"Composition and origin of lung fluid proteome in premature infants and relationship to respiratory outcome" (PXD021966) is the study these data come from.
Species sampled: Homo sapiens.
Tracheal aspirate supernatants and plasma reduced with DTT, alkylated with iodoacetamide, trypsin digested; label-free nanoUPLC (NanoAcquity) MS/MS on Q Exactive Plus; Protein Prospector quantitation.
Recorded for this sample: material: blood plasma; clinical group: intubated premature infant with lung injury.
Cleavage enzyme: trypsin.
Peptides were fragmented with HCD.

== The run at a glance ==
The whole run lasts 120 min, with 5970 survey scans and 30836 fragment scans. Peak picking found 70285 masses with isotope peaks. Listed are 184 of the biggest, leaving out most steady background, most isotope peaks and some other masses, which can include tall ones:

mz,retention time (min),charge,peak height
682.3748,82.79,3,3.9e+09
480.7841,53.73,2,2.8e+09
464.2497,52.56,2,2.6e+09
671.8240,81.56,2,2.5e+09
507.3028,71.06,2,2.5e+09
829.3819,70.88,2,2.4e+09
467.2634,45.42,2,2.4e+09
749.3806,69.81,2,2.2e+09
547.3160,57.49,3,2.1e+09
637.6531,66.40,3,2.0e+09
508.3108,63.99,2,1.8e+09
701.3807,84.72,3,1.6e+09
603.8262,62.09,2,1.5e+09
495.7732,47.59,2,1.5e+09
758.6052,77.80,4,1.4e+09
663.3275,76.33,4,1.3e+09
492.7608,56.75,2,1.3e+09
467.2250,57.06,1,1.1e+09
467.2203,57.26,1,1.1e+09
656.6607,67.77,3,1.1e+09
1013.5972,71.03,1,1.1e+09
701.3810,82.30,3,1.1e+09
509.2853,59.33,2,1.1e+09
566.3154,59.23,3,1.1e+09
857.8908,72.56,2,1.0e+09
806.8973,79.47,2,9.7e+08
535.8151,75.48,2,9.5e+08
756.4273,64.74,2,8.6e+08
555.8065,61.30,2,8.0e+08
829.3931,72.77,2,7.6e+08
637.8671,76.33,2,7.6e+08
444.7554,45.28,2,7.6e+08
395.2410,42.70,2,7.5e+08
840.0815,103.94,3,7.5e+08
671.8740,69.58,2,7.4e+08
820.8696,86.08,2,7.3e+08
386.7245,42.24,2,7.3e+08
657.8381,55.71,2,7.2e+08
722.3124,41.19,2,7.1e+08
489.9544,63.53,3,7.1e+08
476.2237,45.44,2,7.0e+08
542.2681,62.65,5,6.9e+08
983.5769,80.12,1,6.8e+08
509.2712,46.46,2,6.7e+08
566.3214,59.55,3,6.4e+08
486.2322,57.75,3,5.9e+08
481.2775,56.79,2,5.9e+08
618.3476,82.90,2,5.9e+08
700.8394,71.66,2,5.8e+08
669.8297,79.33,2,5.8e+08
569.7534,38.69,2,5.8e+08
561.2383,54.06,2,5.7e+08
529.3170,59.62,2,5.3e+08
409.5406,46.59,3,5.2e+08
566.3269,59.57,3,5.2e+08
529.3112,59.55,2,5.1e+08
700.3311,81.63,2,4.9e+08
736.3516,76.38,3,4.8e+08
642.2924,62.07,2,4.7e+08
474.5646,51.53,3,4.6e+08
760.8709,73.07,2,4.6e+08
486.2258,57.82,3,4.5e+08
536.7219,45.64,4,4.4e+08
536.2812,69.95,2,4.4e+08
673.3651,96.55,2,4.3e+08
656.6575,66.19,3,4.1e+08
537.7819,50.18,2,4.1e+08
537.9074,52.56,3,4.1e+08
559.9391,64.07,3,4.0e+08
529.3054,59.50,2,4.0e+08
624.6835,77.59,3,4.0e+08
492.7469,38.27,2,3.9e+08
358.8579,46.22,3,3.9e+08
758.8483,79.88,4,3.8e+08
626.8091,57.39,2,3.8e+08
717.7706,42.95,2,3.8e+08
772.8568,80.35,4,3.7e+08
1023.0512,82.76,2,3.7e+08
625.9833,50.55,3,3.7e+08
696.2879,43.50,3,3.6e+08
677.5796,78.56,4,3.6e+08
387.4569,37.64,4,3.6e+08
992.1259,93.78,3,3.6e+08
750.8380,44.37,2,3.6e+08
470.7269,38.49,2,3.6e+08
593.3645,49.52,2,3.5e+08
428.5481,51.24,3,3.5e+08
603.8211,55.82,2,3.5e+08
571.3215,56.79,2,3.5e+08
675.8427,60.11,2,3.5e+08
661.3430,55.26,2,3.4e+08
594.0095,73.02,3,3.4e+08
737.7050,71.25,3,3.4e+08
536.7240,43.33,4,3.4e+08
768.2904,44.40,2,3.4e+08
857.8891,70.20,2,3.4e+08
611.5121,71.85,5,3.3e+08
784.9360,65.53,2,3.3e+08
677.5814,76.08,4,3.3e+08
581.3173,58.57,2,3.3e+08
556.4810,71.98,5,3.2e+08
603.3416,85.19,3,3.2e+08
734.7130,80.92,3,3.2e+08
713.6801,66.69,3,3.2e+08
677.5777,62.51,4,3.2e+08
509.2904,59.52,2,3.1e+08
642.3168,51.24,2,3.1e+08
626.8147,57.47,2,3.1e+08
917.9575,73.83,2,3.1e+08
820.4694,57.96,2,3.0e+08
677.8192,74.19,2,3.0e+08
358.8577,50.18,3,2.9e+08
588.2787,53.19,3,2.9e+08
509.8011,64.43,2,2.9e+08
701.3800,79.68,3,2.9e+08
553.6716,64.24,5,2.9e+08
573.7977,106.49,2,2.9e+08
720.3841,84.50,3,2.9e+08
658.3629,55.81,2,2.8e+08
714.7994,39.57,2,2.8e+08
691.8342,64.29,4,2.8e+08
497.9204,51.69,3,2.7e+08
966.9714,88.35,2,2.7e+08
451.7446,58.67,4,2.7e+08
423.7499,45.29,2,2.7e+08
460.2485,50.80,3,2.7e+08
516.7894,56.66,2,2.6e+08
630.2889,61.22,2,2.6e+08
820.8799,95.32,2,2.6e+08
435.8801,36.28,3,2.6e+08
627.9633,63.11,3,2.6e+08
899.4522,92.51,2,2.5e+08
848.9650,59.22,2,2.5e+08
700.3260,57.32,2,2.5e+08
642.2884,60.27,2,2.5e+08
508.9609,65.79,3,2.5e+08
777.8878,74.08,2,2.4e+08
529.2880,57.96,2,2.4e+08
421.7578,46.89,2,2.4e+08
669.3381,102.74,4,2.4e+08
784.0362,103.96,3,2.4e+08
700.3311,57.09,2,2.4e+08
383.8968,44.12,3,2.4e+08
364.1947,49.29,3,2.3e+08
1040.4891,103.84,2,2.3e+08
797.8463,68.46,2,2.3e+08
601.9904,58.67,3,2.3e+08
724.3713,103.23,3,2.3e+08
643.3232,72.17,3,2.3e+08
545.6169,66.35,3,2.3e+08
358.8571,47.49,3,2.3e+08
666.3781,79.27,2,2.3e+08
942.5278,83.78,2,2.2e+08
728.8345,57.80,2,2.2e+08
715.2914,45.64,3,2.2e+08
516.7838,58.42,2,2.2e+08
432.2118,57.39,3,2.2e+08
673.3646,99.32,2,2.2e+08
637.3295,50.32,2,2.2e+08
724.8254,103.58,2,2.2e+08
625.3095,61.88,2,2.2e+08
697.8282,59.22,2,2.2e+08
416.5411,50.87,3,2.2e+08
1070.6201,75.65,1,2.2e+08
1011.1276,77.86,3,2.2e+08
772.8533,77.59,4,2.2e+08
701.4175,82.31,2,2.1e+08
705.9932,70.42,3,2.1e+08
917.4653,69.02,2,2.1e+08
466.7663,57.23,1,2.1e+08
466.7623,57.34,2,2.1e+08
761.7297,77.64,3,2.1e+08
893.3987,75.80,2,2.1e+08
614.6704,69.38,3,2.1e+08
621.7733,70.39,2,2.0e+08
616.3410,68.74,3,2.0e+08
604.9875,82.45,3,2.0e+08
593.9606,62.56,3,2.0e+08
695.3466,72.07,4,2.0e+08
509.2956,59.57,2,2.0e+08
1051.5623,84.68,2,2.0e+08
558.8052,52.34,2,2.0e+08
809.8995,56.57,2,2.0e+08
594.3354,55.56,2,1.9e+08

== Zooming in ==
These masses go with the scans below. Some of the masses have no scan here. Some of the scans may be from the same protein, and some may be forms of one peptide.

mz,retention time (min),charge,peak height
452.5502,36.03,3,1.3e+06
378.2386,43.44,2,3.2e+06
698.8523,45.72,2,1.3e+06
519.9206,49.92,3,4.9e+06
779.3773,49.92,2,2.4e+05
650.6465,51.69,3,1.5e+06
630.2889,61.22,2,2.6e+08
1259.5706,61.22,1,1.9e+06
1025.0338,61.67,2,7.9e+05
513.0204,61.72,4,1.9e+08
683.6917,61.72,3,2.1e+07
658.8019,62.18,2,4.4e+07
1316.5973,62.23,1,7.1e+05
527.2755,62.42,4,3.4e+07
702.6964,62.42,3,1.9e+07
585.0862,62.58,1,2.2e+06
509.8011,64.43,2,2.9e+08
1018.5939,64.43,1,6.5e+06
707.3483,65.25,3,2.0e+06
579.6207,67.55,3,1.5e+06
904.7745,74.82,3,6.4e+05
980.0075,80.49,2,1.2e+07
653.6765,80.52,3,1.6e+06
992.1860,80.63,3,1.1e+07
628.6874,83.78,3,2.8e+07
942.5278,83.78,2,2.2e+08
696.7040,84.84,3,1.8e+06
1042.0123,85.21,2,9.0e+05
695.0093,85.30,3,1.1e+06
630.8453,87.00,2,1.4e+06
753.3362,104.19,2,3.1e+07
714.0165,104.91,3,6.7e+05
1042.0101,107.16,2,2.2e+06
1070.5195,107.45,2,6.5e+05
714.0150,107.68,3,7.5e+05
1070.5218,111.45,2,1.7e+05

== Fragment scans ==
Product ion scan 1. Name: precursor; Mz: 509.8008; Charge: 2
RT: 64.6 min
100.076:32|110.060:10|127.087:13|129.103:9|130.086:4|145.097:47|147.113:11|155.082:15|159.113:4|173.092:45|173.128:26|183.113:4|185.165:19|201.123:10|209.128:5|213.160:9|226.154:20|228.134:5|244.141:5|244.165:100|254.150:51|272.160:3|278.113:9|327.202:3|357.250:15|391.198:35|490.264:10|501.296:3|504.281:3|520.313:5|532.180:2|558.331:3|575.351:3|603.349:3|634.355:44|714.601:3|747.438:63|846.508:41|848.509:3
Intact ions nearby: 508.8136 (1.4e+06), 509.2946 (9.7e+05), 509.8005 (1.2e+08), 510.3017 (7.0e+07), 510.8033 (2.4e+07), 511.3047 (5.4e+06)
Fragment assignments: 147.113 -> y1 +K | 244.165 -> y2 +P | 357.250 -> y3 +L | 520.313 -> y4 +Y | 634.355 -> y5 +N | 747.438 -> y6 +L | 846.508 -> y7 +V | 173.092 -> b2 +AT | 272.160 -> b3 +V | 129.103 -> y1-H2O | 130.086 -> y1-NH3 | 226.154 -> y2-H2O | 155.082 -> b2-H2O | 254.150 -> b3-H2O | 145.097 -> a2 | 173.128 -> int(TV-CO) | 183.113 -> int(TV-H2O) | 185.165 -> int(VL-CO) | 201.123 -> int(TV) | 213.160 -> int(VL) | 228.134 -> int(LN) | 278.113 -> int(NY) | 327.202 -> int(VLN) | 391.198 -> int(LNY) | 490.264 -> int(VLNY) | 504.281 -> int(LNYL)
Candidate: ATVLNYLPK
Match probability: 99%
Protein: Alpha-2-macroglobulin (A2M, P01023) (or a close relative)

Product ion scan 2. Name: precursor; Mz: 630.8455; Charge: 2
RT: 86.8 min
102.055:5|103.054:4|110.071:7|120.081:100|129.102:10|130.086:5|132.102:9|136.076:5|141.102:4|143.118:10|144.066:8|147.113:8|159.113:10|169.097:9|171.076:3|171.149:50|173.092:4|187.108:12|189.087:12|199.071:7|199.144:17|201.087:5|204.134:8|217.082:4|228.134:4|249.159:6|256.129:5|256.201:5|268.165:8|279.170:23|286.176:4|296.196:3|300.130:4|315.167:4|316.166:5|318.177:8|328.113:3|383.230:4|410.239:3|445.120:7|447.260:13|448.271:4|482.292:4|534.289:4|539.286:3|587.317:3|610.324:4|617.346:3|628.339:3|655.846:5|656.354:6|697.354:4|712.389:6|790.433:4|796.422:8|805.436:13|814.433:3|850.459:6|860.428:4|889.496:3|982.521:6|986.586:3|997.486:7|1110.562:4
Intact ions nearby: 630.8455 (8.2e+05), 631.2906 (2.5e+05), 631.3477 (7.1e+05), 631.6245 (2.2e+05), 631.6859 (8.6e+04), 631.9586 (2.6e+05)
Fragment assignments: 132.102 -> y1 +L | 279.170 -> y2 +F | 447.260 -> y4 +PA | 534.289 -> y5 +S | 187.108 -> b2 +VS | 286.176 -> b3 +V | 814.433 -> b8 | 982.521 -> b10 +PA | 587.317 -> y6-H2O | 169.097 -> b2-H2O | 268.165 -> b3-H2O | 796.422 -> b8-H2O | 159.113 -> a2 | 173.092 -> int(EA-CO) | 201.087 -> int(EA) | 228.134 -> int(VQ) | 256.129 -> int(ASP) | 315.167 -> int(SVQ) | 316.166 -> int(PAF) | 102.055 -> immonium E | 120.081 -> immonium F
Candidate: VSVQLEASPAFL
Match probability: 99%
Protein: Alpha-2-macroglobulin (A2M, P01023)

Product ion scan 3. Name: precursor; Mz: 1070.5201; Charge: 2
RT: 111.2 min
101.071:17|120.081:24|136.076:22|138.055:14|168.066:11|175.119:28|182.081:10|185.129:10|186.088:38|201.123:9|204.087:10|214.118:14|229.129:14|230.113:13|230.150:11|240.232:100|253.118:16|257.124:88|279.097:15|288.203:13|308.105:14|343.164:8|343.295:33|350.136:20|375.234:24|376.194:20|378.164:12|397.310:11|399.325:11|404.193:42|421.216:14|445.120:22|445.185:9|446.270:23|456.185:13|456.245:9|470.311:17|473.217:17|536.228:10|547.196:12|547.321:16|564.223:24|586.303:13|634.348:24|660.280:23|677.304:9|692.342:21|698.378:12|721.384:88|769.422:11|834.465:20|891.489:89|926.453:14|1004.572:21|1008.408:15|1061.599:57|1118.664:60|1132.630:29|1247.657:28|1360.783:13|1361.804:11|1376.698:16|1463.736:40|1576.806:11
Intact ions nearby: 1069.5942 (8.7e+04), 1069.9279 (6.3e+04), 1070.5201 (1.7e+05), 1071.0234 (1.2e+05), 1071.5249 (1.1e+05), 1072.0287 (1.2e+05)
Fragment assignments: 175.119 -> y1 +R | 288.203 -> y2 +L | 375.234 -> y3 +S | 446.270 -> y4 +A | 547.321 -> y5 +T | 634.348 -> y6 +S | 721.384 -> y7 +S | 834.465 -> y8 +I | 891.489 -> y9 +G | 1004.572 -> y10 +L | 1061.599 -> y11 +G | 1132.630 -> y12 +A | 1247.657 -> y13 +D | 1376.698 -> y14 +E | 1463.736 -> y15 +S | 1576.806 -> y16 +L | 186.088 -> b2 +(cam)-AG | 257.124 -> b3 +A | 404.193 -> b4 +F | 564.223 -> b5 +C(cam) | 677.304 -> b6 +L | 1008.408 -> b9 +SED | 101.071 -> a1 | 229.129 -> a3 | 536.228 -> a5 | 201.123 -> int(LS) | 308.105 -> int(FC(cam)) | 120.081 -> immonium F
Candidate: (cam)-AGAFC(cam)LSEDAGLGISSTASLR
Match probability: 70%
Protein: Alpha-2-macroglobulin (A2M, P01023) (or a close relative), if the peptide is right

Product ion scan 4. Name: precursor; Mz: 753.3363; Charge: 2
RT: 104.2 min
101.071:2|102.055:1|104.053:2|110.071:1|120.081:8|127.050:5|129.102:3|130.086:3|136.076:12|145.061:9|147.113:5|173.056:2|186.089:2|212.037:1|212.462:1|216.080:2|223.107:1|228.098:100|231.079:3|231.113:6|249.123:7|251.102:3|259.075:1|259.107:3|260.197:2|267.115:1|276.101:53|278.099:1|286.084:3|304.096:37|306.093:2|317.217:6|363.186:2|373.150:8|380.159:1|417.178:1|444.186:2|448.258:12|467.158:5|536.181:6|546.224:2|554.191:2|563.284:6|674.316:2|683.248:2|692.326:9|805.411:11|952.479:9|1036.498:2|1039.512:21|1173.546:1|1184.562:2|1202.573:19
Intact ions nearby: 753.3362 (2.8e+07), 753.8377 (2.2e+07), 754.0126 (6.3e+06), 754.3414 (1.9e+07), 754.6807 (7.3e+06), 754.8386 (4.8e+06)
Fragment assignments: 147.113 -> y1 +K | 260.197 -> y2 +L | 317.217 -> y3 +G | 448.258 -> y4 +M | 563.284 -> y5 +D | 692.326 -> y6 +E | 805.411 -> y7 +L | 952.479 -> y8 +F | 1039.512 -> y9 +S | 1202.573 -> y10 +Y | 173.056 -> b1 +(cam)-D | 304.096 -> b2 +M | 467.158 -> b3 +Y | 554.191 -> b4 +S | 129.102 -> y1-H2O | 130.086 -> y1-NH3 | 674.316 -> y6-H2O | 1184.562 -> y10-H2O | 286.084 -> b2-H2O | 536.181 -> b4-H2O | 683.248 -> b5-H2O | 145.061 -> a1 | 276.101 -> a2 | 223.107 -> int(YS-CO) | 251.102 -> int(YS) | 417.178 -> int(DMGL) | 102.055 -> immonium E | 104.053 -> immonium M | 120.081 -> immonium F | 136.076 -> immonium Y
Candidate: (cam)-DMYSFLEDMGLK
Match probability: 65%
Alternatives: D(cam)MYSFLEDMGLK 20%; DM(cam)YSFLEDMGLK 5%
The site of the modification is ambiguous.
Protein: Alpha-2-macroglobulin (A2M, P01023)

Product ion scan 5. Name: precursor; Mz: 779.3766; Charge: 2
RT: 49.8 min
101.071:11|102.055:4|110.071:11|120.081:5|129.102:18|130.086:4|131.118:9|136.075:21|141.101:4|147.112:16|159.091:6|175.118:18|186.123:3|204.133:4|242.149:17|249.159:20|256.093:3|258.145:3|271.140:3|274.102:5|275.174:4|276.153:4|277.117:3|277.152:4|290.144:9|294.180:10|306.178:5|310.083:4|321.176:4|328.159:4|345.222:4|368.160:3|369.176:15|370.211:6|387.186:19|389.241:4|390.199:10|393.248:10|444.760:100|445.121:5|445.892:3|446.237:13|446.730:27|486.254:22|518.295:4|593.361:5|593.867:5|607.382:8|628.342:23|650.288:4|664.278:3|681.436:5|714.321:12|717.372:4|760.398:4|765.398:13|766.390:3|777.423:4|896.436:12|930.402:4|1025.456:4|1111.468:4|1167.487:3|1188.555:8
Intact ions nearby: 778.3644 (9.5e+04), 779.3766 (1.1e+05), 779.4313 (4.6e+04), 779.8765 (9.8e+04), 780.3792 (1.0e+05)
Fragment assignments: 175.118 -> y1 +R | 345.222 -> y3 +GL | 628.342 -> y6 +GPE | 765.398 -> y7 +H | 896.436 -> y8 +M | 1188.555 -> y10 +YE | 242.149 -> b2 +LQ | 370.211 -> b3 +Q | 930.402 -> b7 | 650.288 -> y11-NH3²⁺ | 714.321 -> y12-NH3²⁺ | 101.071 -> immonium Q | 102.055 -> immonium E | 110.071 -> immonium H | 136.075 -> immonium Y
Candidate: LQQYEMHGPEGLR
Match probability: 99%
Protein: Alpha-2-macroglobulin (A2M, P01023)

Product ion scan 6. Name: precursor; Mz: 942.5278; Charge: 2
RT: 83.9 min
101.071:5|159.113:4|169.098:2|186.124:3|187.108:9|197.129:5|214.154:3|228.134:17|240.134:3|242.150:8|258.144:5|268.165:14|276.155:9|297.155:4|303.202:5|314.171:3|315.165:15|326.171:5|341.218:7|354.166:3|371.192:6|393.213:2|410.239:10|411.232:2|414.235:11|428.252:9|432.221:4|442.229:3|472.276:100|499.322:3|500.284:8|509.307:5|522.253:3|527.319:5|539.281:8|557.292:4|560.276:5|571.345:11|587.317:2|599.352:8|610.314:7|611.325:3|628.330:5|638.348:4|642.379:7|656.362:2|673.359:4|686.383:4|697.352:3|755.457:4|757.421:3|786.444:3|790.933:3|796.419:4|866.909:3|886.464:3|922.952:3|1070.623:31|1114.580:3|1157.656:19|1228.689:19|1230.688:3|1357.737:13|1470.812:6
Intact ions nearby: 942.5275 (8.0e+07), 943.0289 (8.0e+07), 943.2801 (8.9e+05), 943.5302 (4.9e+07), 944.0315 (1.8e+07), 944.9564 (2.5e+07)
Compared with scan 2, the neutral mass is about 623.36 Da heavier. The peaks in common include scan 2's b2. Shifted by that mass: scan 2's y4 to 1070.623 (y10 here), y5 to 1157.656 (y11 here).
Fragment assignments: 276.155 -> y2 +EK | 472.276 -> y4 +PV | 571.345 -> y5 +V | 642.379 -> y6 +A | 1070.623 -> y10 | 1157.656 -> y11 +S | 1228.689 -> y12 +A | 1357.737 -> y13 +E | 1470.812 -> y14 +L | 187.108 -> b2 +VS | 414.235 -> b4 +VQ | 527.319 -> b5 +L | 656.362 -> b6 +E | 258.144 -> y2-H2O | 790.933 -> y15-H2O²⁺ | 169.098 -> b2-H2O | 268.165 -> b3-H2O | 509.307 -> b5-H2O | 638.348 -> b6-H2O | 796.419 -> b8-H2O | 159.113 -> a2 | 499.322 -> a5 | 197.129 -> int(VP) | 214.154 -> int(QL-CO) | 228.134 -> int(VQ) | 242.150 -> int(QL) | 297.155 -> int(SVQ-H2O) | 314.171 -> int(LEA) | 315.165 -> int(SVQ) | 326.171 -> int(PVE) | 341.218 -> int(VQL) | 371.192 -> int(QLE) | 428.252 -> int(SVQL) | 442.229 -> int(QLEA) | 500.284 -> int(PAFLA) | 599.352 -> int(PAFLAV) | 101.071 -> immonium Q
Candidate: VSVQLEASPAFLAVPVEK
Match probability: 99%
Protein: Alpha-2-macroglobulin (A2M, P01023)

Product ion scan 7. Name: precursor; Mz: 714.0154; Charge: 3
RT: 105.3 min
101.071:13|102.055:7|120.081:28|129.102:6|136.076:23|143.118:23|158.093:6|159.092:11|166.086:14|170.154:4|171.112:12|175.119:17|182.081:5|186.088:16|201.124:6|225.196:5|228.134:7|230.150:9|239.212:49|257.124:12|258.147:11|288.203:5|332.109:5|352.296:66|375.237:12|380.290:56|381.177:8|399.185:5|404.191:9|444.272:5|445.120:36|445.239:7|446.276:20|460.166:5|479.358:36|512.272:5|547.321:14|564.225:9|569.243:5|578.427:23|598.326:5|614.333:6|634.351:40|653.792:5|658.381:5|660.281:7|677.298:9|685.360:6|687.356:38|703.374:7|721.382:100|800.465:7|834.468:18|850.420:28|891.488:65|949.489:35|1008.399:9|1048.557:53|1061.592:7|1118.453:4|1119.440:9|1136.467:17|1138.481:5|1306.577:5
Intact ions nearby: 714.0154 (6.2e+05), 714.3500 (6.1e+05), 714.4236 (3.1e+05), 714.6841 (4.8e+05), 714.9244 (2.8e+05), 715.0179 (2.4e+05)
Fragment assignments: 175.119 -> y1 +R | 288.203 -> y2 +L | 375.237 -> y3 +S | 446.276 -> y4 +A | 547.321 -> y5 +T | 634.351 -> y6 +S | 721.382 -> y7 +S | 834.468 -> y8 +I | 891.488 -> y9 +G | 1061.592 -> y11 +GL | 186.088 -> b2 +(cam)-AG | 257.124 -> b3 +A | 404.191 -> b4 +F | 564.225 -> b5 +C(cam) | 677.298 -> b6 +L | 1008.399 -> b9 +SED | 1136.467 -> b11 +AG | 1306.577 -> b13 +LG | 703.374 -> y7-H2O | 1118.453 -> b11-H2O | 101.071 -> a1 | 158.093 -> a2 | 143.118 -> int(GL-CO) | 171.112 -> int(GL) | 201.124 -> int(LS) | 228.134 -> int(GLG) | 258.147 -> int(GIS) | 332.109 -> int(SED) | 102.055 -> immonium E | 120.081 -> immonium F
Candidate: (cam)-AGAFC(cam)LSEDAGLGISSTASLR
Match probability: 55%
Protein: Alpha-2-macroglobulin (A2M, P01023) (or a close relative), if the peptide is right

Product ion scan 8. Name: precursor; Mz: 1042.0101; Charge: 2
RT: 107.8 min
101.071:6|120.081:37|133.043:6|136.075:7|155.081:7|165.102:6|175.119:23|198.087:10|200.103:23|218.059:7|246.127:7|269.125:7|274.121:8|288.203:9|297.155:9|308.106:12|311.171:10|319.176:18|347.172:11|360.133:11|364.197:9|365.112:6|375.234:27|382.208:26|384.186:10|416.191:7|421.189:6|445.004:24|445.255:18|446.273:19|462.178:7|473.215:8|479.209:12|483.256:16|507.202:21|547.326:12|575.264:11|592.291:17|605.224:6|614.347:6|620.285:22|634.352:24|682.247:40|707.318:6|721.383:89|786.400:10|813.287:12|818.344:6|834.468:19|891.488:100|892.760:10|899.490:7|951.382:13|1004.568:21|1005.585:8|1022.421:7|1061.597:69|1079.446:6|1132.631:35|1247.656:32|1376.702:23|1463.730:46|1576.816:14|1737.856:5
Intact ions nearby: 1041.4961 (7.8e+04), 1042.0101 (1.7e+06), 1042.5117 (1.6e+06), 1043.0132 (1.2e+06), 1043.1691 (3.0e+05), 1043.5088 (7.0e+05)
Fragment assignments: 175.119 -> y1 +R | 288.203 -> y2 +L | 375.234 -> y3 +S | 446.273 -> y4 +A | 634.352 -> y6 +ST | 721.383 -> y7 +S | 834.468 -> y8 +I | 891.488 -> y9 +G | 1004.568 -> y10 +L | 1061.597 -> y11 +G | 1132.631 -> y12 +A | 1247.656 -> y13 +D | 1376.702 -> y14 +E | 1463.730 -> y15 +S | 1576.816 -> y16 +L | 200.103 -> b3 +AGA | 347.172 -> b4 +F | 507.202 -> b5 +C(cam) | 620.285 -> b6 +L | 707.318 -> b7 +S | 951.382 -> b9 +ED | 1022.421 -> b10 +A | 1079.446 -> b11 +G | 818.344 -> b8-H2O | 101.071 -> a2 | 319.176 -> a4 | 479.209 -> a5 | 592.291 -> a6 | 246.127 -> int(C(cam)L-CO) | 274.121 -> int(C(cam)L) | 308.106 -> int(FC(cam)) | 421.189 -> int(FC(cam)L) | 120.081 -> immonium F | 133.043 -> immonium C(cam)
Candidate: AGAFC(cam)LSEDAGLGISSTASLR
Match probability: 99%
Protein: Alpha-2-macroglobulin (A2M, P01023) (or a close relative)

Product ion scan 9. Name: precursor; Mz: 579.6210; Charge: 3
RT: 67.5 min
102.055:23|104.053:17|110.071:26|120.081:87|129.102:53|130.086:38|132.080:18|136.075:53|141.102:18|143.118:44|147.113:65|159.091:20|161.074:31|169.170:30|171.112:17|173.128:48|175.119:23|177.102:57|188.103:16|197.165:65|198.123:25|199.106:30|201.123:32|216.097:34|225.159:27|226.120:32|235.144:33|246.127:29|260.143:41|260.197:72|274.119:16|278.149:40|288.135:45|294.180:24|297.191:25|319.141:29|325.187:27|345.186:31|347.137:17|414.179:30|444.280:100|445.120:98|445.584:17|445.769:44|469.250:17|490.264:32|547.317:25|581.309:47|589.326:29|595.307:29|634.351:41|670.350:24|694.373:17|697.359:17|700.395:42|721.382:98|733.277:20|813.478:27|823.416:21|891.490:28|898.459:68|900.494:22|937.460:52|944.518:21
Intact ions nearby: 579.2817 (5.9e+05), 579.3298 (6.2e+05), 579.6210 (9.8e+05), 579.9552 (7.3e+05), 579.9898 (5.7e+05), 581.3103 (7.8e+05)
Against scan 8, the neutral mass is about 346.16 Da lighter. Shared peaks include that scan's y1, y6, y7 and y9. Shifted by that mass: scan 8's b6 to 274.119 (b2 here), b11 to 733.277 (b7 here).
Fragment assignments: 175.119 -> y1 +R | 547.317 -> y5 | 634.351 -> y6 +S | 721.382 -> y7 +S | 891.490 -> y9 +GI | 274.119 -> b2 +C(cam)L | 733.277 -> b7 | 246.127 -> a2 | 102.055 -> immonium E
Candidate: C(cam)LSEDAGLGISSTASLR
Match probability: 90%
Protein: Alpha-2-macroglobulin (A2M, P01023) (or a close relative)

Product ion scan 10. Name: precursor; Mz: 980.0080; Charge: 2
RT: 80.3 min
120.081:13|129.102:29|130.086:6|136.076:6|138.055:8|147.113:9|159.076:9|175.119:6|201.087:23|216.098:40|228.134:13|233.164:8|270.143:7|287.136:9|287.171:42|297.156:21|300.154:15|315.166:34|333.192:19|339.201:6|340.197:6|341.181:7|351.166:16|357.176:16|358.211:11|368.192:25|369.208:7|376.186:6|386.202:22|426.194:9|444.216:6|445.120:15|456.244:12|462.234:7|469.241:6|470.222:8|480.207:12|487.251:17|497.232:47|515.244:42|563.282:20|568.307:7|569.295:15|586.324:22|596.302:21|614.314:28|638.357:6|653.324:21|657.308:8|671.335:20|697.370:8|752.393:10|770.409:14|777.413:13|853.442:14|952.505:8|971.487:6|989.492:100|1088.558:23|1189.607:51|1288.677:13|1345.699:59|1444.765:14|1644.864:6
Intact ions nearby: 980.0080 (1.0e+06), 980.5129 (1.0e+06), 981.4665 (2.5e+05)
Fragment assignments: 147.113 -> y1 +K | 333.192 -> y2 +W | 462.234 -> y3 +E | 563.282 -> y4 +T | 777.413 -> y6 +TI | 989.492 -> y8 +PD | 1088.558 -> y9 +V | 1189.607 -> y10 +T | 1288.677 -> y11 +V | 1345.699 -> y12 +G | 1444.765 -> y13 +V | 159.076 -> b2 +SA | 216.098 -> b3 +G | 315.166 -> b4 +V | 386.202 -> b5 +A | 515.244 -> b6 +E | 614.314 -> b7 +V | 671.335 -> b8 +G | 770.409 -> b9 +V | 129.102 -> y1-H2O | 130.086 -> y1-NH3 | 297.156 -> b4-H2O | 368.192 -> b5-H2O | 497.232 -> b6-H2O | 596.302 -> b7-H2O | 653.324 -> b8-H2O | 752.393 -> b9-H2O | 853.442 -> b10-H2O | 952.505 -> b11-H2O | 287.171 -> a4 | 358.211 -> a5 | 487.251 -> a6 | 971.487 -> prec-NH3²⁺ | 201.087 -> int(AE) | 228.134 -> int(AGV) | 300.154 -> int(VAE) | 357.176 -> int(GVAE) | 657.308 -> int(PDTITE)
Candidate: SAGVAEVGVTVPDTITEWK
Match probability: 99%
Protein: Alpha-2-macroglobulin (A2M, P01023)

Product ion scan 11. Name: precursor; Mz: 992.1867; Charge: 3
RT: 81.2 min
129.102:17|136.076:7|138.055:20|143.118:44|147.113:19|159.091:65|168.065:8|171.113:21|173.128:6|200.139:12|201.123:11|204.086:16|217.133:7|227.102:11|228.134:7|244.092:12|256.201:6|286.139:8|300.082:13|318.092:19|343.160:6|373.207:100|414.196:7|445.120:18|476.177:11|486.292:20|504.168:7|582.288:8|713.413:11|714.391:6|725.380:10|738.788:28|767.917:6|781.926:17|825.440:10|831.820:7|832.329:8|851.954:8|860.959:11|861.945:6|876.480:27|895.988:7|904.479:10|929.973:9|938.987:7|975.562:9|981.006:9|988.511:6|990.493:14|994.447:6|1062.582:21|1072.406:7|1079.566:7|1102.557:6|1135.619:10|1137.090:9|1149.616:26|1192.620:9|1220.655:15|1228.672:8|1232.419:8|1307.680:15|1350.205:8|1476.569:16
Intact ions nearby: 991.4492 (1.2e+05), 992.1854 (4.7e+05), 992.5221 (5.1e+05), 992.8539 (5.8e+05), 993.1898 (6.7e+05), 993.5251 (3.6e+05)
Fragment assignments: 147.113 -> y1 +K | 373.207 -> y3 +PE | 486.292 -> y4 +L | 713.413 -> y6 +NL | 876.480 -> y7 +Y | 1062.582 -> y9 +SV | 1149.616 -> y10 +S | 1220.655 -> y11 +A | 1307.680 -> y12 +S | 981.006 -> y18²⁺ | 171.113 -> b2 +AV | 286.139 -> b3 +D | 414.196 -> b4 +Q | 1350.205 -> b25²⁺ | 129.102 -> y1-H2O | 582.288 -> b6-H2O | 825.440 -> b15-H2O²⁺ | 143.118 -> a2 | 173.128 -> int(LS-CO) | 200.139 -> int(NL-CO) | 201.123 -> int(LS) | 227.102 -> int(PE) | 228.134 -> int(NL) | 244.092 -> int(DQ) | 343.160 -> int(VDQ) | 136.076 -> immonium Y
Candidate: AVDQSVLLM(cam)KPDAELSASSVYNLLPEK
Match probability: 25%
Alternatives: AVDQSVLLMKPDAE(cam)LSASSVYNLLPEK 10%; AVDQSVLLMKPD(cam)AELSASSVYNLLPEK 10%; AVDQSVLLMK(cam)PDAELSASSVYNLLPEK 10%
The site of the modification is ambiguous.
Protein: Alpha-2-macroglobulin (A2M, P01023), if the peptide is right

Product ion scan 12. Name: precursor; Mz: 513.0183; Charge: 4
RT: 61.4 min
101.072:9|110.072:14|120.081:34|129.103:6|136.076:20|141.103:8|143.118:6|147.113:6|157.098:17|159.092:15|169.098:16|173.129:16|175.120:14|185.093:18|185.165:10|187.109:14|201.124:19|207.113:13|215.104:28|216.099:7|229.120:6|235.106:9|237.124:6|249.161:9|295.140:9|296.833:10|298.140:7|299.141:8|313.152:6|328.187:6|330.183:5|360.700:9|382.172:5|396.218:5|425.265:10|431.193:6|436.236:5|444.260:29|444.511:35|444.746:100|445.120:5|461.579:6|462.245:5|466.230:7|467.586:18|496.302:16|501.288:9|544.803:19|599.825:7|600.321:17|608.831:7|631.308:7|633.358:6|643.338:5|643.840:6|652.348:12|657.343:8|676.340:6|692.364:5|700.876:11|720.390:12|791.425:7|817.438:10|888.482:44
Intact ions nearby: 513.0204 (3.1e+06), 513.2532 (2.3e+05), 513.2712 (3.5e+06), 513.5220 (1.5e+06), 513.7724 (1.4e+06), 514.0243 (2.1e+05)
Fragment assignments: 175.120 -> y1 +R | 425.265 -> y3 +HL | 496.302 -> y4 +A | 633.358 -> y5 +H | 720.390 -> y6 +S | 360.700 -> y6²⁺ | 791.425 -> y7 +A | 396.218 -> y7²⁺ | 888.482 -> y8 +P | 444.746 -> y8²⁺ | 296.833 -> y8³⁺ | 501.288 -> y9²⁺ +L | 544.803 -> y10²⁺ +S | 608.831 -> y11²⁺ +Q | 652.348 -> y12²⁺ +S | 700.876 -> y13²⁺ +P | 467.586 -> y13³⁺ | 215.104 -> b2 +VD | 328.187 -> b3 +L | 436.236 -> y8-NH3²⁺ | 599.825 -> y11-H2O²⁺ | 600.321 -> y11-NH3²⁺ | 643.338 -> y12-H2O²⁺ | 643.840 -> y12-NH3²⁺ | 692.364 -> y13-NH3²⁺ | 631.308 -> b6-H2O | 187.109 -> a2 | 141.103 -> int(PA-CO) | 157.098 -> int(SP-CO) | 169.098 -> int(PA) | 173.129 -> int(LS-CO) | 185.093 -> int(SP) | 201.124 -> int(LS) | 216.099 -> int(SQ) | 229.120 -> int(DL) | 295.140 -> int(PSQ-H2O) | 313.152 -> int(PSQ) | 101.072 -> immonium Q | 110.072 -> immonium H | 120.081 -> immonium F
Candidate: VDLSFSPSQSLPASHAHLR
Match probability: 99%
Protein: Alpha-2-macroglobulin (A2M, P01023)

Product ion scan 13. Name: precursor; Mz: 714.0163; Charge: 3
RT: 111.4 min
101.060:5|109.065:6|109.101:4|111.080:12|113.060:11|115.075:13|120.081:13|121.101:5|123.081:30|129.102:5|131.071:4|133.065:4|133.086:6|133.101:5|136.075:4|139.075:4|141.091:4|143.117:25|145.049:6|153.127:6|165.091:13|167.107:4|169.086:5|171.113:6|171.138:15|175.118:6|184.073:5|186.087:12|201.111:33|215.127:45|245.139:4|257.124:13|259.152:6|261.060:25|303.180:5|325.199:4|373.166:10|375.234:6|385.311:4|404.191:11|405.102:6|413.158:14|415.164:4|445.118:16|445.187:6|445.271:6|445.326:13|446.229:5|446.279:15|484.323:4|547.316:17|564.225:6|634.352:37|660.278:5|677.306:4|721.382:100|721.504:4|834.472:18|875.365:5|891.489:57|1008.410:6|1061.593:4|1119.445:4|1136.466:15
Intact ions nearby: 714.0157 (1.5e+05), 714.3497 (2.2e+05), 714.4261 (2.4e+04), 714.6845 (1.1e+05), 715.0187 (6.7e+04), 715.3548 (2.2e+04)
Relative to scan 8, the neutral mass is about 57.02 Da heavier. The peaks in common include scan 8's y1, y3, y6, y7, y8, y9 and y11. Shifted by that mass: that scan's b3 to 257.124, b4 to 404.191, b5 to 564.225, b6 to 677.306, b9 to 1008.410.
Fragment assignments: 175.118 -> y1 +R | 375.234 -> y3 +SL | 547.316 -> y5 +TA | 634.352 -> y6 +S | 721.382 -> y7 +S | 834.472 -> y8 +I | 891.489 -> y9 +G | 1061.593 -> y11 +GL | 186.087 -> b2 +(cam)-AG | 257.124 -> b3 +A | 404.191 -> b4 +F | 564.225 -> b5 +C(cam) | 677.306 -> b6 +L | 1008.410 -> b9 +SED | 1136.466 -> b11 +AG | 215.127 -> y4-NH3²⁺ | 875.365 -> b8-H2O | 143.117 -> int(GL-CO) | 171.113 -> int(GL) | 120.081 -> immonium F
Candidate: (cam)-AGAFC(cam)LSEDAGLGISSTASLR
Match probability: 65%
Protein: Alpha-2-macroglobulin (A2M, P01023) (or a close relative), if the peptide is right

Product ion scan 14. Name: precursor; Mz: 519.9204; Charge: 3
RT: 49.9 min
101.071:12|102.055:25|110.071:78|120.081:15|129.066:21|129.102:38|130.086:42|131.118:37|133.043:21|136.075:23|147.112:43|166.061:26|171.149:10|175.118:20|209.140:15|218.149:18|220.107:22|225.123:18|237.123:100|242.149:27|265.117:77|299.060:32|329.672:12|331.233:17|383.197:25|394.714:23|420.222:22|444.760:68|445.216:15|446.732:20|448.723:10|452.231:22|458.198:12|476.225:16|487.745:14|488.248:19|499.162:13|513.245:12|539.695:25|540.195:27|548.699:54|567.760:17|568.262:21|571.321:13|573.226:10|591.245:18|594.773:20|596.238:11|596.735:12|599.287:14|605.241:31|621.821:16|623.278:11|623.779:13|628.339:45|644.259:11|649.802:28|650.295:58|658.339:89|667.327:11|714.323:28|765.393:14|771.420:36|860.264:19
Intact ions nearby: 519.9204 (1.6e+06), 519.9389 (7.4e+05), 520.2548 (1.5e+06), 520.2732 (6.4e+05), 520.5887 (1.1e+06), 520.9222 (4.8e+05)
The same neutral mass as scan 5, at another charge and at about the same time. Recurring here: scan 5's b2, y1, y6 and y7.
Fragment assignments: 175.118 -> y1 +R | 571.321 -> y5 | 628.339 -> y6 +G | 765.393 -> y7 +H | 383.197 -> y7²⁺ | 448.723 -> y8²⁺ +M | 513.245 -> y9²⁺ +E | 594.773 -> y10²⁺ +Y | 242.149 -> b2 +LQ | 649.802 -> y11-H2O²⁺ | 650.295 -> y11-NH3²⁺ | 714.323 -> y12-NH3²⁺ | 225.123 -> b2-NH3 | 101.071 -> immonium Q | 102.055 -> immonium E | 110.071 -> immonium H | 136.075 -> immonium Y
Candidate: LQQYEMHGPEGLR
Match probability: 99%
Protein: Alpha-2-macroglobulin (A2M, P01023)

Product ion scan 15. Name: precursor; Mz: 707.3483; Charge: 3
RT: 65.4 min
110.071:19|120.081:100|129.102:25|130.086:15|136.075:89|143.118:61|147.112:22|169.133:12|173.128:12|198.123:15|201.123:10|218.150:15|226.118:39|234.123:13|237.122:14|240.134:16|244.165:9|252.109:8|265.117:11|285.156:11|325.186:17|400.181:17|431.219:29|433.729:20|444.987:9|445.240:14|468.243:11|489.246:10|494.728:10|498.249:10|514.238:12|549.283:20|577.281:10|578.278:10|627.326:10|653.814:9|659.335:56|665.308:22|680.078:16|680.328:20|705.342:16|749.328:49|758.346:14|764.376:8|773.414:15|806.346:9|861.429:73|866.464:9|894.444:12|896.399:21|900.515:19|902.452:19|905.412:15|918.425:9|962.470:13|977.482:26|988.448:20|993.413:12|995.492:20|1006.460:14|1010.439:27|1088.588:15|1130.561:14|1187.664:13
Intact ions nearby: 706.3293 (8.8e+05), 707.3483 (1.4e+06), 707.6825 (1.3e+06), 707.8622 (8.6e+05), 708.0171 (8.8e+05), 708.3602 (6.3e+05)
Fragment assignments: 147.112 -> y1 +K | 578.278 -> y5 | 665.308 -> y6 +S | 764.376 -> y7 +V | 861.429 -> y8 +P | 431.219 -> y8²⁺ | 962.470 -> y9 +T | 252.109 -> b2 +HN | 514.238 -> b4 +VY | 627.326 -> b5 +I | 894.444 -> b8 +N(-nh3)GI | 995.492 -> b9 +T | 498.249 -> b9²⁺ | 129.102 -> y1-H2O | 130.086 -> y1-NH3 | 237.122 -> y4-H2O²⁺ | 977.482 -> b9-H2O | 489.246 -> b9-H2O²⁺ | 110.071 -> immonium H | 136.075 -> immonium Y
Candidate: HNVYIN(-nh3)GITYTPVSSTNEK
Match probability: 70%
Protein: Alpha-2-macroglobulin (A2M, P01023), if the peptide is right

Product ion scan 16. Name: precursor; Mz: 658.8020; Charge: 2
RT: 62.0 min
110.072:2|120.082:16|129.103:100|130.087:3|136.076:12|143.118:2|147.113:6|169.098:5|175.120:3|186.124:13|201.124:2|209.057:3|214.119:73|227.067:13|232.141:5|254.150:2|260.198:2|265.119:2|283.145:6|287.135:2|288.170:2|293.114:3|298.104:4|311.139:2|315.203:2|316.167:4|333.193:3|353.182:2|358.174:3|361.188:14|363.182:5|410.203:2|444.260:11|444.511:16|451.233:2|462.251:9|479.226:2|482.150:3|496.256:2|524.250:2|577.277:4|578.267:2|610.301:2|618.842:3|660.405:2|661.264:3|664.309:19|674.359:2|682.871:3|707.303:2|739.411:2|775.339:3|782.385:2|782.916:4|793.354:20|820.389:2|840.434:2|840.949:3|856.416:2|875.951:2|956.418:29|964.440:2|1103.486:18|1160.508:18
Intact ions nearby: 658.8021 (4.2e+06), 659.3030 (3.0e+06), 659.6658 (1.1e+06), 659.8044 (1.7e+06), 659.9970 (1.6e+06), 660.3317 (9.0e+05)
Fragment assignments: 175.120 -> y1 +R | 232.141 -> y2 +G | 363.182 -> y3 +M | 462.251 -> y4 +V | 577.277 -> y5 +D | 664.309 -> y6 +S | 793.354 -> y7 +E | 956.418 -> y8 +Y | 1103.486 -> y9 +F | 1160.508 -> y10 +G | 214.119 -> b2 +(cam)-VG | 361.188 -> b3 +F | 524.250 -> b4 +Y | 775.339 -> y7-H2O | 129.103 -> a1 | 186.124 -> a2 | 333.193 -> a3 | 496.256 -> a4 | 265.119 -> int(YE-CO) | 283.145 -> int(FY-CO) | 293.114 -> int(YE) | 311.139 -> int(FY) | 120.082 -> immonium F | 136.076 -> immonium Y
Candidate: (cam)-VGFYESDVMGR
Match probability: 85%
Protein: Alpha-2-macroglobulin (A2M, P01023)

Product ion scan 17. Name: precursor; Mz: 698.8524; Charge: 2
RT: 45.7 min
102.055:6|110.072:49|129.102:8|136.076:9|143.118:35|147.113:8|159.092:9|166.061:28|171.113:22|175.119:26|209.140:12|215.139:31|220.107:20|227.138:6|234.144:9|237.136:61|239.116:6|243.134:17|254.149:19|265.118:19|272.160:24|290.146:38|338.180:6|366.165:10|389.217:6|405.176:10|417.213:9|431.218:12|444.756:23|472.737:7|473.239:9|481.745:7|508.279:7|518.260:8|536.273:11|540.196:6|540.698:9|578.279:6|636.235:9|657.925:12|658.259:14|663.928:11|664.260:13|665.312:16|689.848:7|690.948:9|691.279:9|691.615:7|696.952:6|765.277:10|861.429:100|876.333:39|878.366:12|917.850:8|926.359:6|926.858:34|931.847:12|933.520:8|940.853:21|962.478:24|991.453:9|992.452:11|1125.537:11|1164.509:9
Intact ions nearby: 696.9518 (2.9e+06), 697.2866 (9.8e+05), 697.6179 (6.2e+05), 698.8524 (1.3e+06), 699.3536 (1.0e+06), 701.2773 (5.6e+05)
Fragment assignments: 147.113 -> y1 +K | 578.279 -> y5 | 665.312 -> y6 +S | 861.429 -> y8 +PV | 431.218 -> y8²⁺ | 962.478 -> y9 +T | 481.745 -> y9²⁺ | 1125.537 -> y10 +Y | 171.113 -> b2 +GI | 272.160 -> b3 +T | 536.273 -> b5 +YT | 129.102 -> y1-H2O | 473.239 -> y4-H2O | 472.737 -> y9-H2O²⁺ | 254.149 -> b3-H2O | 417.213 -> b4-H2O | 518.260 -> b5-H2O | 143.118 -> a2 | 508.279 -> a5 | 689.848 -> prec-H2O²⁺ | 366.165 -> int(TYT) | 102.055 -> immonium E | 136.076 -> immonium Y
Candidate: GITYTPVSSTNEK
Match probability: 99%
Protein: Alpha-2-macroglobulin (A2M, P01023)

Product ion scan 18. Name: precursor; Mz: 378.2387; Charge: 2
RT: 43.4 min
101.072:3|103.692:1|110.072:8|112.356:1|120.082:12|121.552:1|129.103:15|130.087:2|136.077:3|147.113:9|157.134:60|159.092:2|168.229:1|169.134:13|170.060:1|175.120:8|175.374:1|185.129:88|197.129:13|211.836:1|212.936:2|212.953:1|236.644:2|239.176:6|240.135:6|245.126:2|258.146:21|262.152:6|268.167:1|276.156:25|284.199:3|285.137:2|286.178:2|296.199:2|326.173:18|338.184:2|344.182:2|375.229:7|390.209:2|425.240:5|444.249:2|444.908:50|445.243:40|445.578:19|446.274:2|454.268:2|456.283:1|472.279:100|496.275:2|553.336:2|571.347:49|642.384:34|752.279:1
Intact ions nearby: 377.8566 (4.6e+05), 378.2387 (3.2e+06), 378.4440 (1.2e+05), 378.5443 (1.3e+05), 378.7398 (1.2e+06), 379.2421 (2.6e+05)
Compared with scan 6, this peptide measures about 1128.58 Da lighter. Recurring here: that scan's y2, y4, y5 and y6.
Fragment assignments: 147.113 -> y1 +K | 276.156 -> y2 +E | 375.229 -> y3 +V | 472.279 -> y4 +P | 236.644 -> y4²⁺ | 571.347 -> y5 +V | 286.178 -> y5²⁺ | 642.384 -> y6 +A | 185.129 -> b2 +LA | 284.199 -> b3 +V | 129.103 -> y1-H2O | 130.087 -> y1-NH3 | 258.146 -> y2-H2O | 454.268 -> y4-H2O | 553.336 -> y5-H2O | 157.134 -> a2 | 169.134 -> int(VP-CO) | 197.129 -> int(VP) | 268.167 -> int(AVP) | 296.199 -> int(VPV) | 326.173 -> int(PVE) | 425.240 -> int(VPVE)
Candidate: LAVPVEK
Match probability: 90%
Protein: Alpha-2-macroglobulin (A2M, P01023)

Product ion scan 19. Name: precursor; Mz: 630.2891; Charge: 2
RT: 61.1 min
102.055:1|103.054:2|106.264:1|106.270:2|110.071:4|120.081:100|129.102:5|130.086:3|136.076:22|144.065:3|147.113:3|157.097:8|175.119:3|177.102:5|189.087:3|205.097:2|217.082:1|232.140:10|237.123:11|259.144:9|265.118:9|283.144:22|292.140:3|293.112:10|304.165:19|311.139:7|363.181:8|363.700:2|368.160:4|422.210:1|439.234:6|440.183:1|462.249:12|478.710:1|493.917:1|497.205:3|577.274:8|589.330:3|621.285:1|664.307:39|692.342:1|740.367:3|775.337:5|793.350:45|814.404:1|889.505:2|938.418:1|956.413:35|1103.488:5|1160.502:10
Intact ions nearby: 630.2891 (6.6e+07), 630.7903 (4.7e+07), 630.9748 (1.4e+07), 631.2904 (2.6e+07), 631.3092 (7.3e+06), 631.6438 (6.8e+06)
Compared with scan 16, the neutral mass is about 57.03 Da lighter. The peaks in common include scan 16's y3, y4, y5, y6, y7, y8, y9 and y10. Shifted by that mass: that scan's b2 to 157.097, b3 to 304.165.
Fragment assignments: 175.119 -> y1 +R | 232.140 -> y2 +G | 363.181 -> y3 +M | 462.249 -> y4 +V | 577.274 -> y5 +D | 664.307 -> y6 +S | 793.350 -> y7 +E | 956.413 -> y8 +Y | 478.710 -> y8²⁺ | 1103.488 -> y9 +F | 1160.502 -> y10 +G | 157.097 -> b2 +VG | 304.165 -> b3 +F | 775.337 -> y7-H2O | 129.102 -> a2 | 621.285 -> prec-H2O²⁺ | 177.102 -> int(GF-CO) | 189.087 -> int(ES-CO) | 205.097 -> int(GF) | 217.082 -> int(ES) | 265.118 -> int(YE-CO) | 283.144 -> int(FY-CO) | 293.112 -> int(YE) | 311.139 -> int(FY) | 368.160 -> int(GFY) | 440.183 -> int(FYE) | 497.205 -> int(GFYE) | 102.055 -> immonium E | 120.081 -> immonium F | 136.076 -> immonium Y
Candidate: VGFYESDVMGR
Match probability: 99%
Protein: Alpha-2-macroglobulin (A2M, P01023)

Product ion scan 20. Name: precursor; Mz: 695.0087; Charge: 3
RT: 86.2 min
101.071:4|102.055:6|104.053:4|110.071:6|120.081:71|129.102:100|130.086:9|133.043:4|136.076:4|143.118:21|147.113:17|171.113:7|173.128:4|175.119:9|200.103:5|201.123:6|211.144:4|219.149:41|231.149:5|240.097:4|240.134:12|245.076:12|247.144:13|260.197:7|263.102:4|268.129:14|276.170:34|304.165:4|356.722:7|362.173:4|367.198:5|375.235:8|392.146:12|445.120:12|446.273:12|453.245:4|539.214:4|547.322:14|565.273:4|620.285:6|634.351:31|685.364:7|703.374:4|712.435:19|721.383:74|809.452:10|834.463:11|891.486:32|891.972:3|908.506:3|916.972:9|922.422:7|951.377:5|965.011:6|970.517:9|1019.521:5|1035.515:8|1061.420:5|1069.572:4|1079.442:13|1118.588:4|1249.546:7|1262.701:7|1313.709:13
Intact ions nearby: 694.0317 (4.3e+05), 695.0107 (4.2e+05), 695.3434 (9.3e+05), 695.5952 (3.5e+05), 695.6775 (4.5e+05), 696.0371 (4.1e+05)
The same neutral mass as scan 8, at another charge, but 22 min earlier. The peaks in common include that scan's b11, y1, y3, y4, y6, y7, y8 and y9.
Fragment assignments: 175.119 -> y1 +R | 375.235 -> y3 +SL | 446.273 -> y4 +A | 547.322 -> y5 +T | 634.351 -> y6 +S | 721.383 -> y7 +S | 834.463 -> y8 +I | 891.486 -> y9 +G | 200.103 -> b3 +AGA | 620.285 -> b6 +FC(cam)L | 951.377 -> b9 +SED | 1079.442 -> b11 +AG | 1249.546 -> b13 +LG | 703.374 -> y7-H2O | 1061.420 -> b11-H2O | 101.071 -> a2 | 102.055 -> immonium E | 120.081 -> immonium F | 133.043 -> immonium C(cam)
Candidate: AGAFC(cam)LSEDAGLGISSTASLR
Match probability: 99%
Protein: Alpha-2-macroglobulin (A2M, P01023) (or a close relative)

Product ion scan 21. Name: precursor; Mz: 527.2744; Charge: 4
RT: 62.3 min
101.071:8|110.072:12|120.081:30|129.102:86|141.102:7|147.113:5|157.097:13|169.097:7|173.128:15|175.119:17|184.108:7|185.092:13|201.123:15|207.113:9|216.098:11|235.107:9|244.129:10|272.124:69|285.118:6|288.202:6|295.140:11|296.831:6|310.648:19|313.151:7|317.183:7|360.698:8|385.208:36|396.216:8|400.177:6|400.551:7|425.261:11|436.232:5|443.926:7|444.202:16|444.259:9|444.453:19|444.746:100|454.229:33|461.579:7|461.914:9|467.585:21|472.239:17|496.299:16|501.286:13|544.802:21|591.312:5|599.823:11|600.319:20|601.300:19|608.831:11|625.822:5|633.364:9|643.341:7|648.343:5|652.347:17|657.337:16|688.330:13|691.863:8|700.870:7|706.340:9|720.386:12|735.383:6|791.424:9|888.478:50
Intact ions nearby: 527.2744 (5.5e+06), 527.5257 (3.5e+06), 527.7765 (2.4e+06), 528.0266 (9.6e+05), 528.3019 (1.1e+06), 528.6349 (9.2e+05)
Relative to scan 12, the neutral mass is about 57.02 Da heavier. The peaks in common include that scan's y8²⁺, y8³⁺, y9²⁺, y10²⁺, y11²⁺, y12²⁺, y13²⁺ and y13³⁺. Moved by the same mass: that scan's b2 to 272.124, b3 to 385.208.
Fragment assignments: 175.119 -> y1 +R | 288.202 -> y2 +L | 425.261 -> y3 +H | 496.299 -> y4 +A | 633.364 -> y5 +H | 317.183 -> y5²⁺ | 720.386 -> y6 +S | 360.698 -> y6²⁺ | 791.424 -> y7 +A | 396.216 -> y7²⁺ | 888.478 -> y8 +P | 444.746 -> y8²⁺ | 296.831 -> y8³⁺ | 501.286 -> y9²⁺ +L | 544.802 -> y10²⁺ +S | 608.831 -> y11²⁺ +Q | 652.347 -> y12²⁺ +S | 700.870 -> y13²⁺ +P | 467.585 -> y13³⁺ | 157.097 -> b1 +(cam)-V | 272.124 -> b2 +D | 385.208 -> b3 +L | 472.239 -> b4 +S | 706.340 -> b6 +FS | 436.232 -> y8-NH3²⁺ | 599.823 -> y11-H2O²⁺ | 600.319 -> y11-NH3²⁺ | 643.341 -> y12-H2O²⁺ | 691.863 -> y13-H2O²⁺ | 735.383 -> y14-H2O²⁺ | 454.229 -> b4-H2O | 601.300 -> b5-H2O | 688.330 -> b6-H2O | 129.102 -> a1 | 244.129 -> a2 | 141.102 -> int(PA-CO) | 169.097 -> int(PA) | 173.128 -> int(LS-CO) | 185.092 -> int(SP) | 201.123 -> int(LS) | 207.113 -> int(SF-CO) | 216.098 -> int(SQ) | 235.107 -> int(SF) | 295.140 -> int(PSQ-H2O) | 313.151 -> int(PSQ) | 101.071 -> immonium Q | 110.072 -> immonium H | 120.081 -> immonium F
Candidate: (cam)-VDLSFSPSQSLPASHAHLR
Match probability: 90%
Protein: Alpha-2-macroglobulin (A2M, P01023)

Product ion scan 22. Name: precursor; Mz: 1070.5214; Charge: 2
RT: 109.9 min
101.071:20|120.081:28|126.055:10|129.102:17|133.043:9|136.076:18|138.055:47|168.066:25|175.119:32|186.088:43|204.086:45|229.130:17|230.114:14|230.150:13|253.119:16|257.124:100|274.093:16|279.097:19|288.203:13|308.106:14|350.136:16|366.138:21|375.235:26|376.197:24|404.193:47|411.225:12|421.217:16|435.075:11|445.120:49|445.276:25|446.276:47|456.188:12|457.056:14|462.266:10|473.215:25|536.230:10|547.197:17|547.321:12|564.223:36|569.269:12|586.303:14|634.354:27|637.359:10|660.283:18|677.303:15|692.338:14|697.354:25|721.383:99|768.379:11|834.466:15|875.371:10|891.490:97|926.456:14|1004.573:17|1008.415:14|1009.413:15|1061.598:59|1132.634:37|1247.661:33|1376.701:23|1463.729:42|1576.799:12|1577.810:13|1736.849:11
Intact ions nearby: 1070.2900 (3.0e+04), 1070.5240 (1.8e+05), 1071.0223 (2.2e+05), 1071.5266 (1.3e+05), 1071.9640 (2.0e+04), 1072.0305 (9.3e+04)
Compared with scan 8, this peptide measures about 57.02 Da heavier. The peaks in common include that scan's y8, y9, y10, y11, y12, y13, y14 and y15. Moved by the same mass: that scan's b3 to 257.124, b4 to 404.193, b5 to 564.223, b6 to 677.303, b9 to 1008.415.
Fragment assignments: 175.119 -> y1 +R | 288.203 -> y2 +L | 375.235 -> y3 +S | 446.276 -> y4 +A | 547.321 -> y5 +T | 634.354 -> y6 +S | 721.383 -> y7 +S | 834.466 -> y8 +I | 891.490 -> y9 +G | 1004.573 -> y10 +L | 1061.598 -> y11 +G | 1132.634 -> y12 +A | 1247.661 -> y13 +D | 1376.701 -> y14 +E | 1463.729 -> y15 +S | 1736.849 -> y17 +C(cam)L | 186.088 -> b2 +(cam)-AG | 257.124 -> b3 +A | 404.193 -> b4 +F | 564.223 -> b5 +C(cam) | 677.303 -> b6 +L | 1008.415 -> b9 +SED | 875.371 -> b8-H2O | 101.071 -> a1 | 229.130 -> a3 | 376.197 -> a4 | 536.230 -> a5 | 308.106 -> int(FC(cam)) | 120.081 -> immonium F | 133.043 -> immonium C(cam) | 1009.413 -> b9 13C
Candidate: (cam)-AGAFC(cam)LSEDAGLGISSTASLR
Match probability: 70%
Protein: Alpha-2-macroglobulin (A2M, P01023) (or a close relative), if the peptide is right

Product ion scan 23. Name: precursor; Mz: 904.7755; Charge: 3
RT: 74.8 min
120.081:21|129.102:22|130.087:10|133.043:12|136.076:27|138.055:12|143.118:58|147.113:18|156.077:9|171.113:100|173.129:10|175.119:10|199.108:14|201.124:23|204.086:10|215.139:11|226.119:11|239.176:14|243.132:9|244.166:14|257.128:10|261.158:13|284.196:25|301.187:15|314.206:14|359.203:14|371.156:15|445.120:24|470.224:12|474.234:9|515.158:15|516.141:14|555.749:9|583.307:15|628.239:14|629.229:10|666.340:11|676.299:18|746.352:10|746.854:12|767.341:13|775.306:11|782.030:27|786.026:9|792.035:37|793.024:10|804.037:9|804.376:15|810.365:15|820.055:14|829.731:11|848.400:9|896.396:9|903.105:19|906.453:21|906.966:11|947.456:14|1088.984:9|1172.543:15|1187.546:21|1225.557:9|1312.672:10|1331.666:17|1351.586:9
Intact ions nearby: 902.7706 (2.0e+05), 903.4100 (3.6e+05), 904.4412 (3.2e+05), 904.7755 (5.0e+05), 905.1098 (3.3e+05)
Fragment assignments: 147.113 -> y1 +K | 261.158 -> y2 +N | 848.400 -> y7 | 947.456 -> y8 +V | 474.234 -> y8²⁺ | 1225.557 -> y10 +YD | 129.102 -> y1-H2O | 130.087 -> y1-NH3 | 133.043 -> immonium C(cam) | 136.076 -> immonium Y
Candidate: YAVLPTGDVIGDSAKYDVENC(cam)LANK
Match probability: 60%
Protein: Alpha-2-macroglobulin (A2M, P01023), if the peptide is right

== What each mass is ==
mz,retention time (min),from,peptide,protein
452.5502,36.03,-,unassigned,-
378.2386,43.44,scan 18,LAVPVEK,A2M
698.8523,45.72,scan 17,GITYTPVSSTNEK,A2M
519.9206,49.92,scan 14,LQQYEMHGPEGLR,A2M
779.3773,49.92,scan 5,LQQYEMHGPEGLR,A2M
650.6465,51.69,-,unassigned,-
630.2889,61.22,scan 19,VGFYESDVMGR,A2M
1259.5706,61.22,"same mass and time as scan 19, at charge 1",VGFYESDVMGR,A2M
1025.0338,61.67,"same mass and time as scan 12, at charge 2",VDLSFSPSQSLPASHAHLR,A2M
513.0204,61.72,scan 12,VDLSFSPSQSLPASHAHLR,A2M
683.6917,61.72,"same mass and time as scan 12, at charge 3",VDLSFSPSQSLPASHAHLR,A2M
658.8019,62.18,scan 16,(cam)-VGFYESDVMGR,A2M
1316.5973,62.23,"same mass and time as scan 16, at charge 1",(cam)-VGFYESDVMGR,A2M
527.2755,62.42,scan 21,(cam)-VDLSFSPSQSLPASHAHLR,A2M
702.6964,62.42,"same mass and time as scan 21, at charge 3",(cam)-VDLSFSPSQSLPASHAHLR,A2M
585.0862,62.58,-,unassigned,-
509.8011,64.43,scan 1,ATVLNYLPK,A2M (or a close relative)
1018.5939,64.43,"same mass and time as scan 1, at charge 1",ATVLNYLPK,A2M (or a close relative)
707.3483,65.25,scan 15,HNVYIN(-nh3)GITYTPVSSTNEK (uncertain),"A2M, if the peptide is right"
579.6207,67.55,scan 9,C(cam)LSEDAGLGISSTASLR,A2M (or a close relative)
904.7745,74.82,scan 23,YAVLPTGDVIGDSAKYDVENC(cam)LANK (uncertain),"A2M, if the peptide is right"
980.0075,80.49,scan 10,SAGVAEVGVTVPDTITEWK,A2M
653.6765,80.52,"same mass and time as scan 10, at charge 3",SAGVAEVGVTVPDTITEWK,A2M
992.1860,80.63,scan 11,AVDQSVLLM(cam)KPDAELSASSVYNLLPEK (only a guess),"A2M, if the peptide is right"
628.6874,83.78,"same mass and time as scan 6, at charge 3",VSVQLEASPAFLAVPVEK,A2M
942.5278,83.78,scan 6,VSVQLEASPAFLAVPVEK,A2M
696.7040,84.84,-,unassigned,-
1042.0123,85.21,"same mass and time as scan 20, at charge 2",AGAFC(cam)LSEDAGLGISSTASLR,A2M (or a close relative)
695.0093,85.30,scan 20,AGAFC(cam)LSEDAGLGISSTASLR,A2M (or a close relative)
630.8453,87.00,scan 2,VSVQLEASPAFL,A2M
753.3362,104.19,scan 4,(cam)-DMYSFLEDMGLK (site uncertain),A2M
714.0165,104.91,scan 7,(cam)-AGAFC(cam)LSEDAGLGISSTASLR (uncertain),"A2M (or a close relative), if the peptide is right"
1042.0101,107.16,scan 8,AGAFC(cam)LSEDAGLGISSTASLR,A2M (or a close relative)
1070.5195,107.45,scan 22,(cam)-AGAFC(cam)LSEDAGLGISSTASLR (uncertain),"A2M (or a close relative), if the peptide is right"
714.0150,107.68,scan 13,(cam)-AGAFC(cam)LSEDAGLGISSTASLR (uncertain),"A2M (or a close relative), if the peptide is right"
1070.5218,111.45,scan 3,(cam)-AGAFC(cam)LSEDAGLGISSTASLR (uncertain),"A2M (or a close relative), if the peptide is right"

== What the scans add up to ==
- Scans 1, 2, 4, 5, 6, 8, 9, 10, 12, 14, 16, 17, 18, 19, 20 and 21: 12 peptides of Alpha-2-macroglobulin (A2M, P01023). These scans cover residues 568-586, 652-676, 692-715, 748-787, 812-820 and 824-841 of its 1474 residues. 3 of the peptides could also come from a close relative. Scans 3, 7, 11, 13, 15, 22 and 23 may belong here too.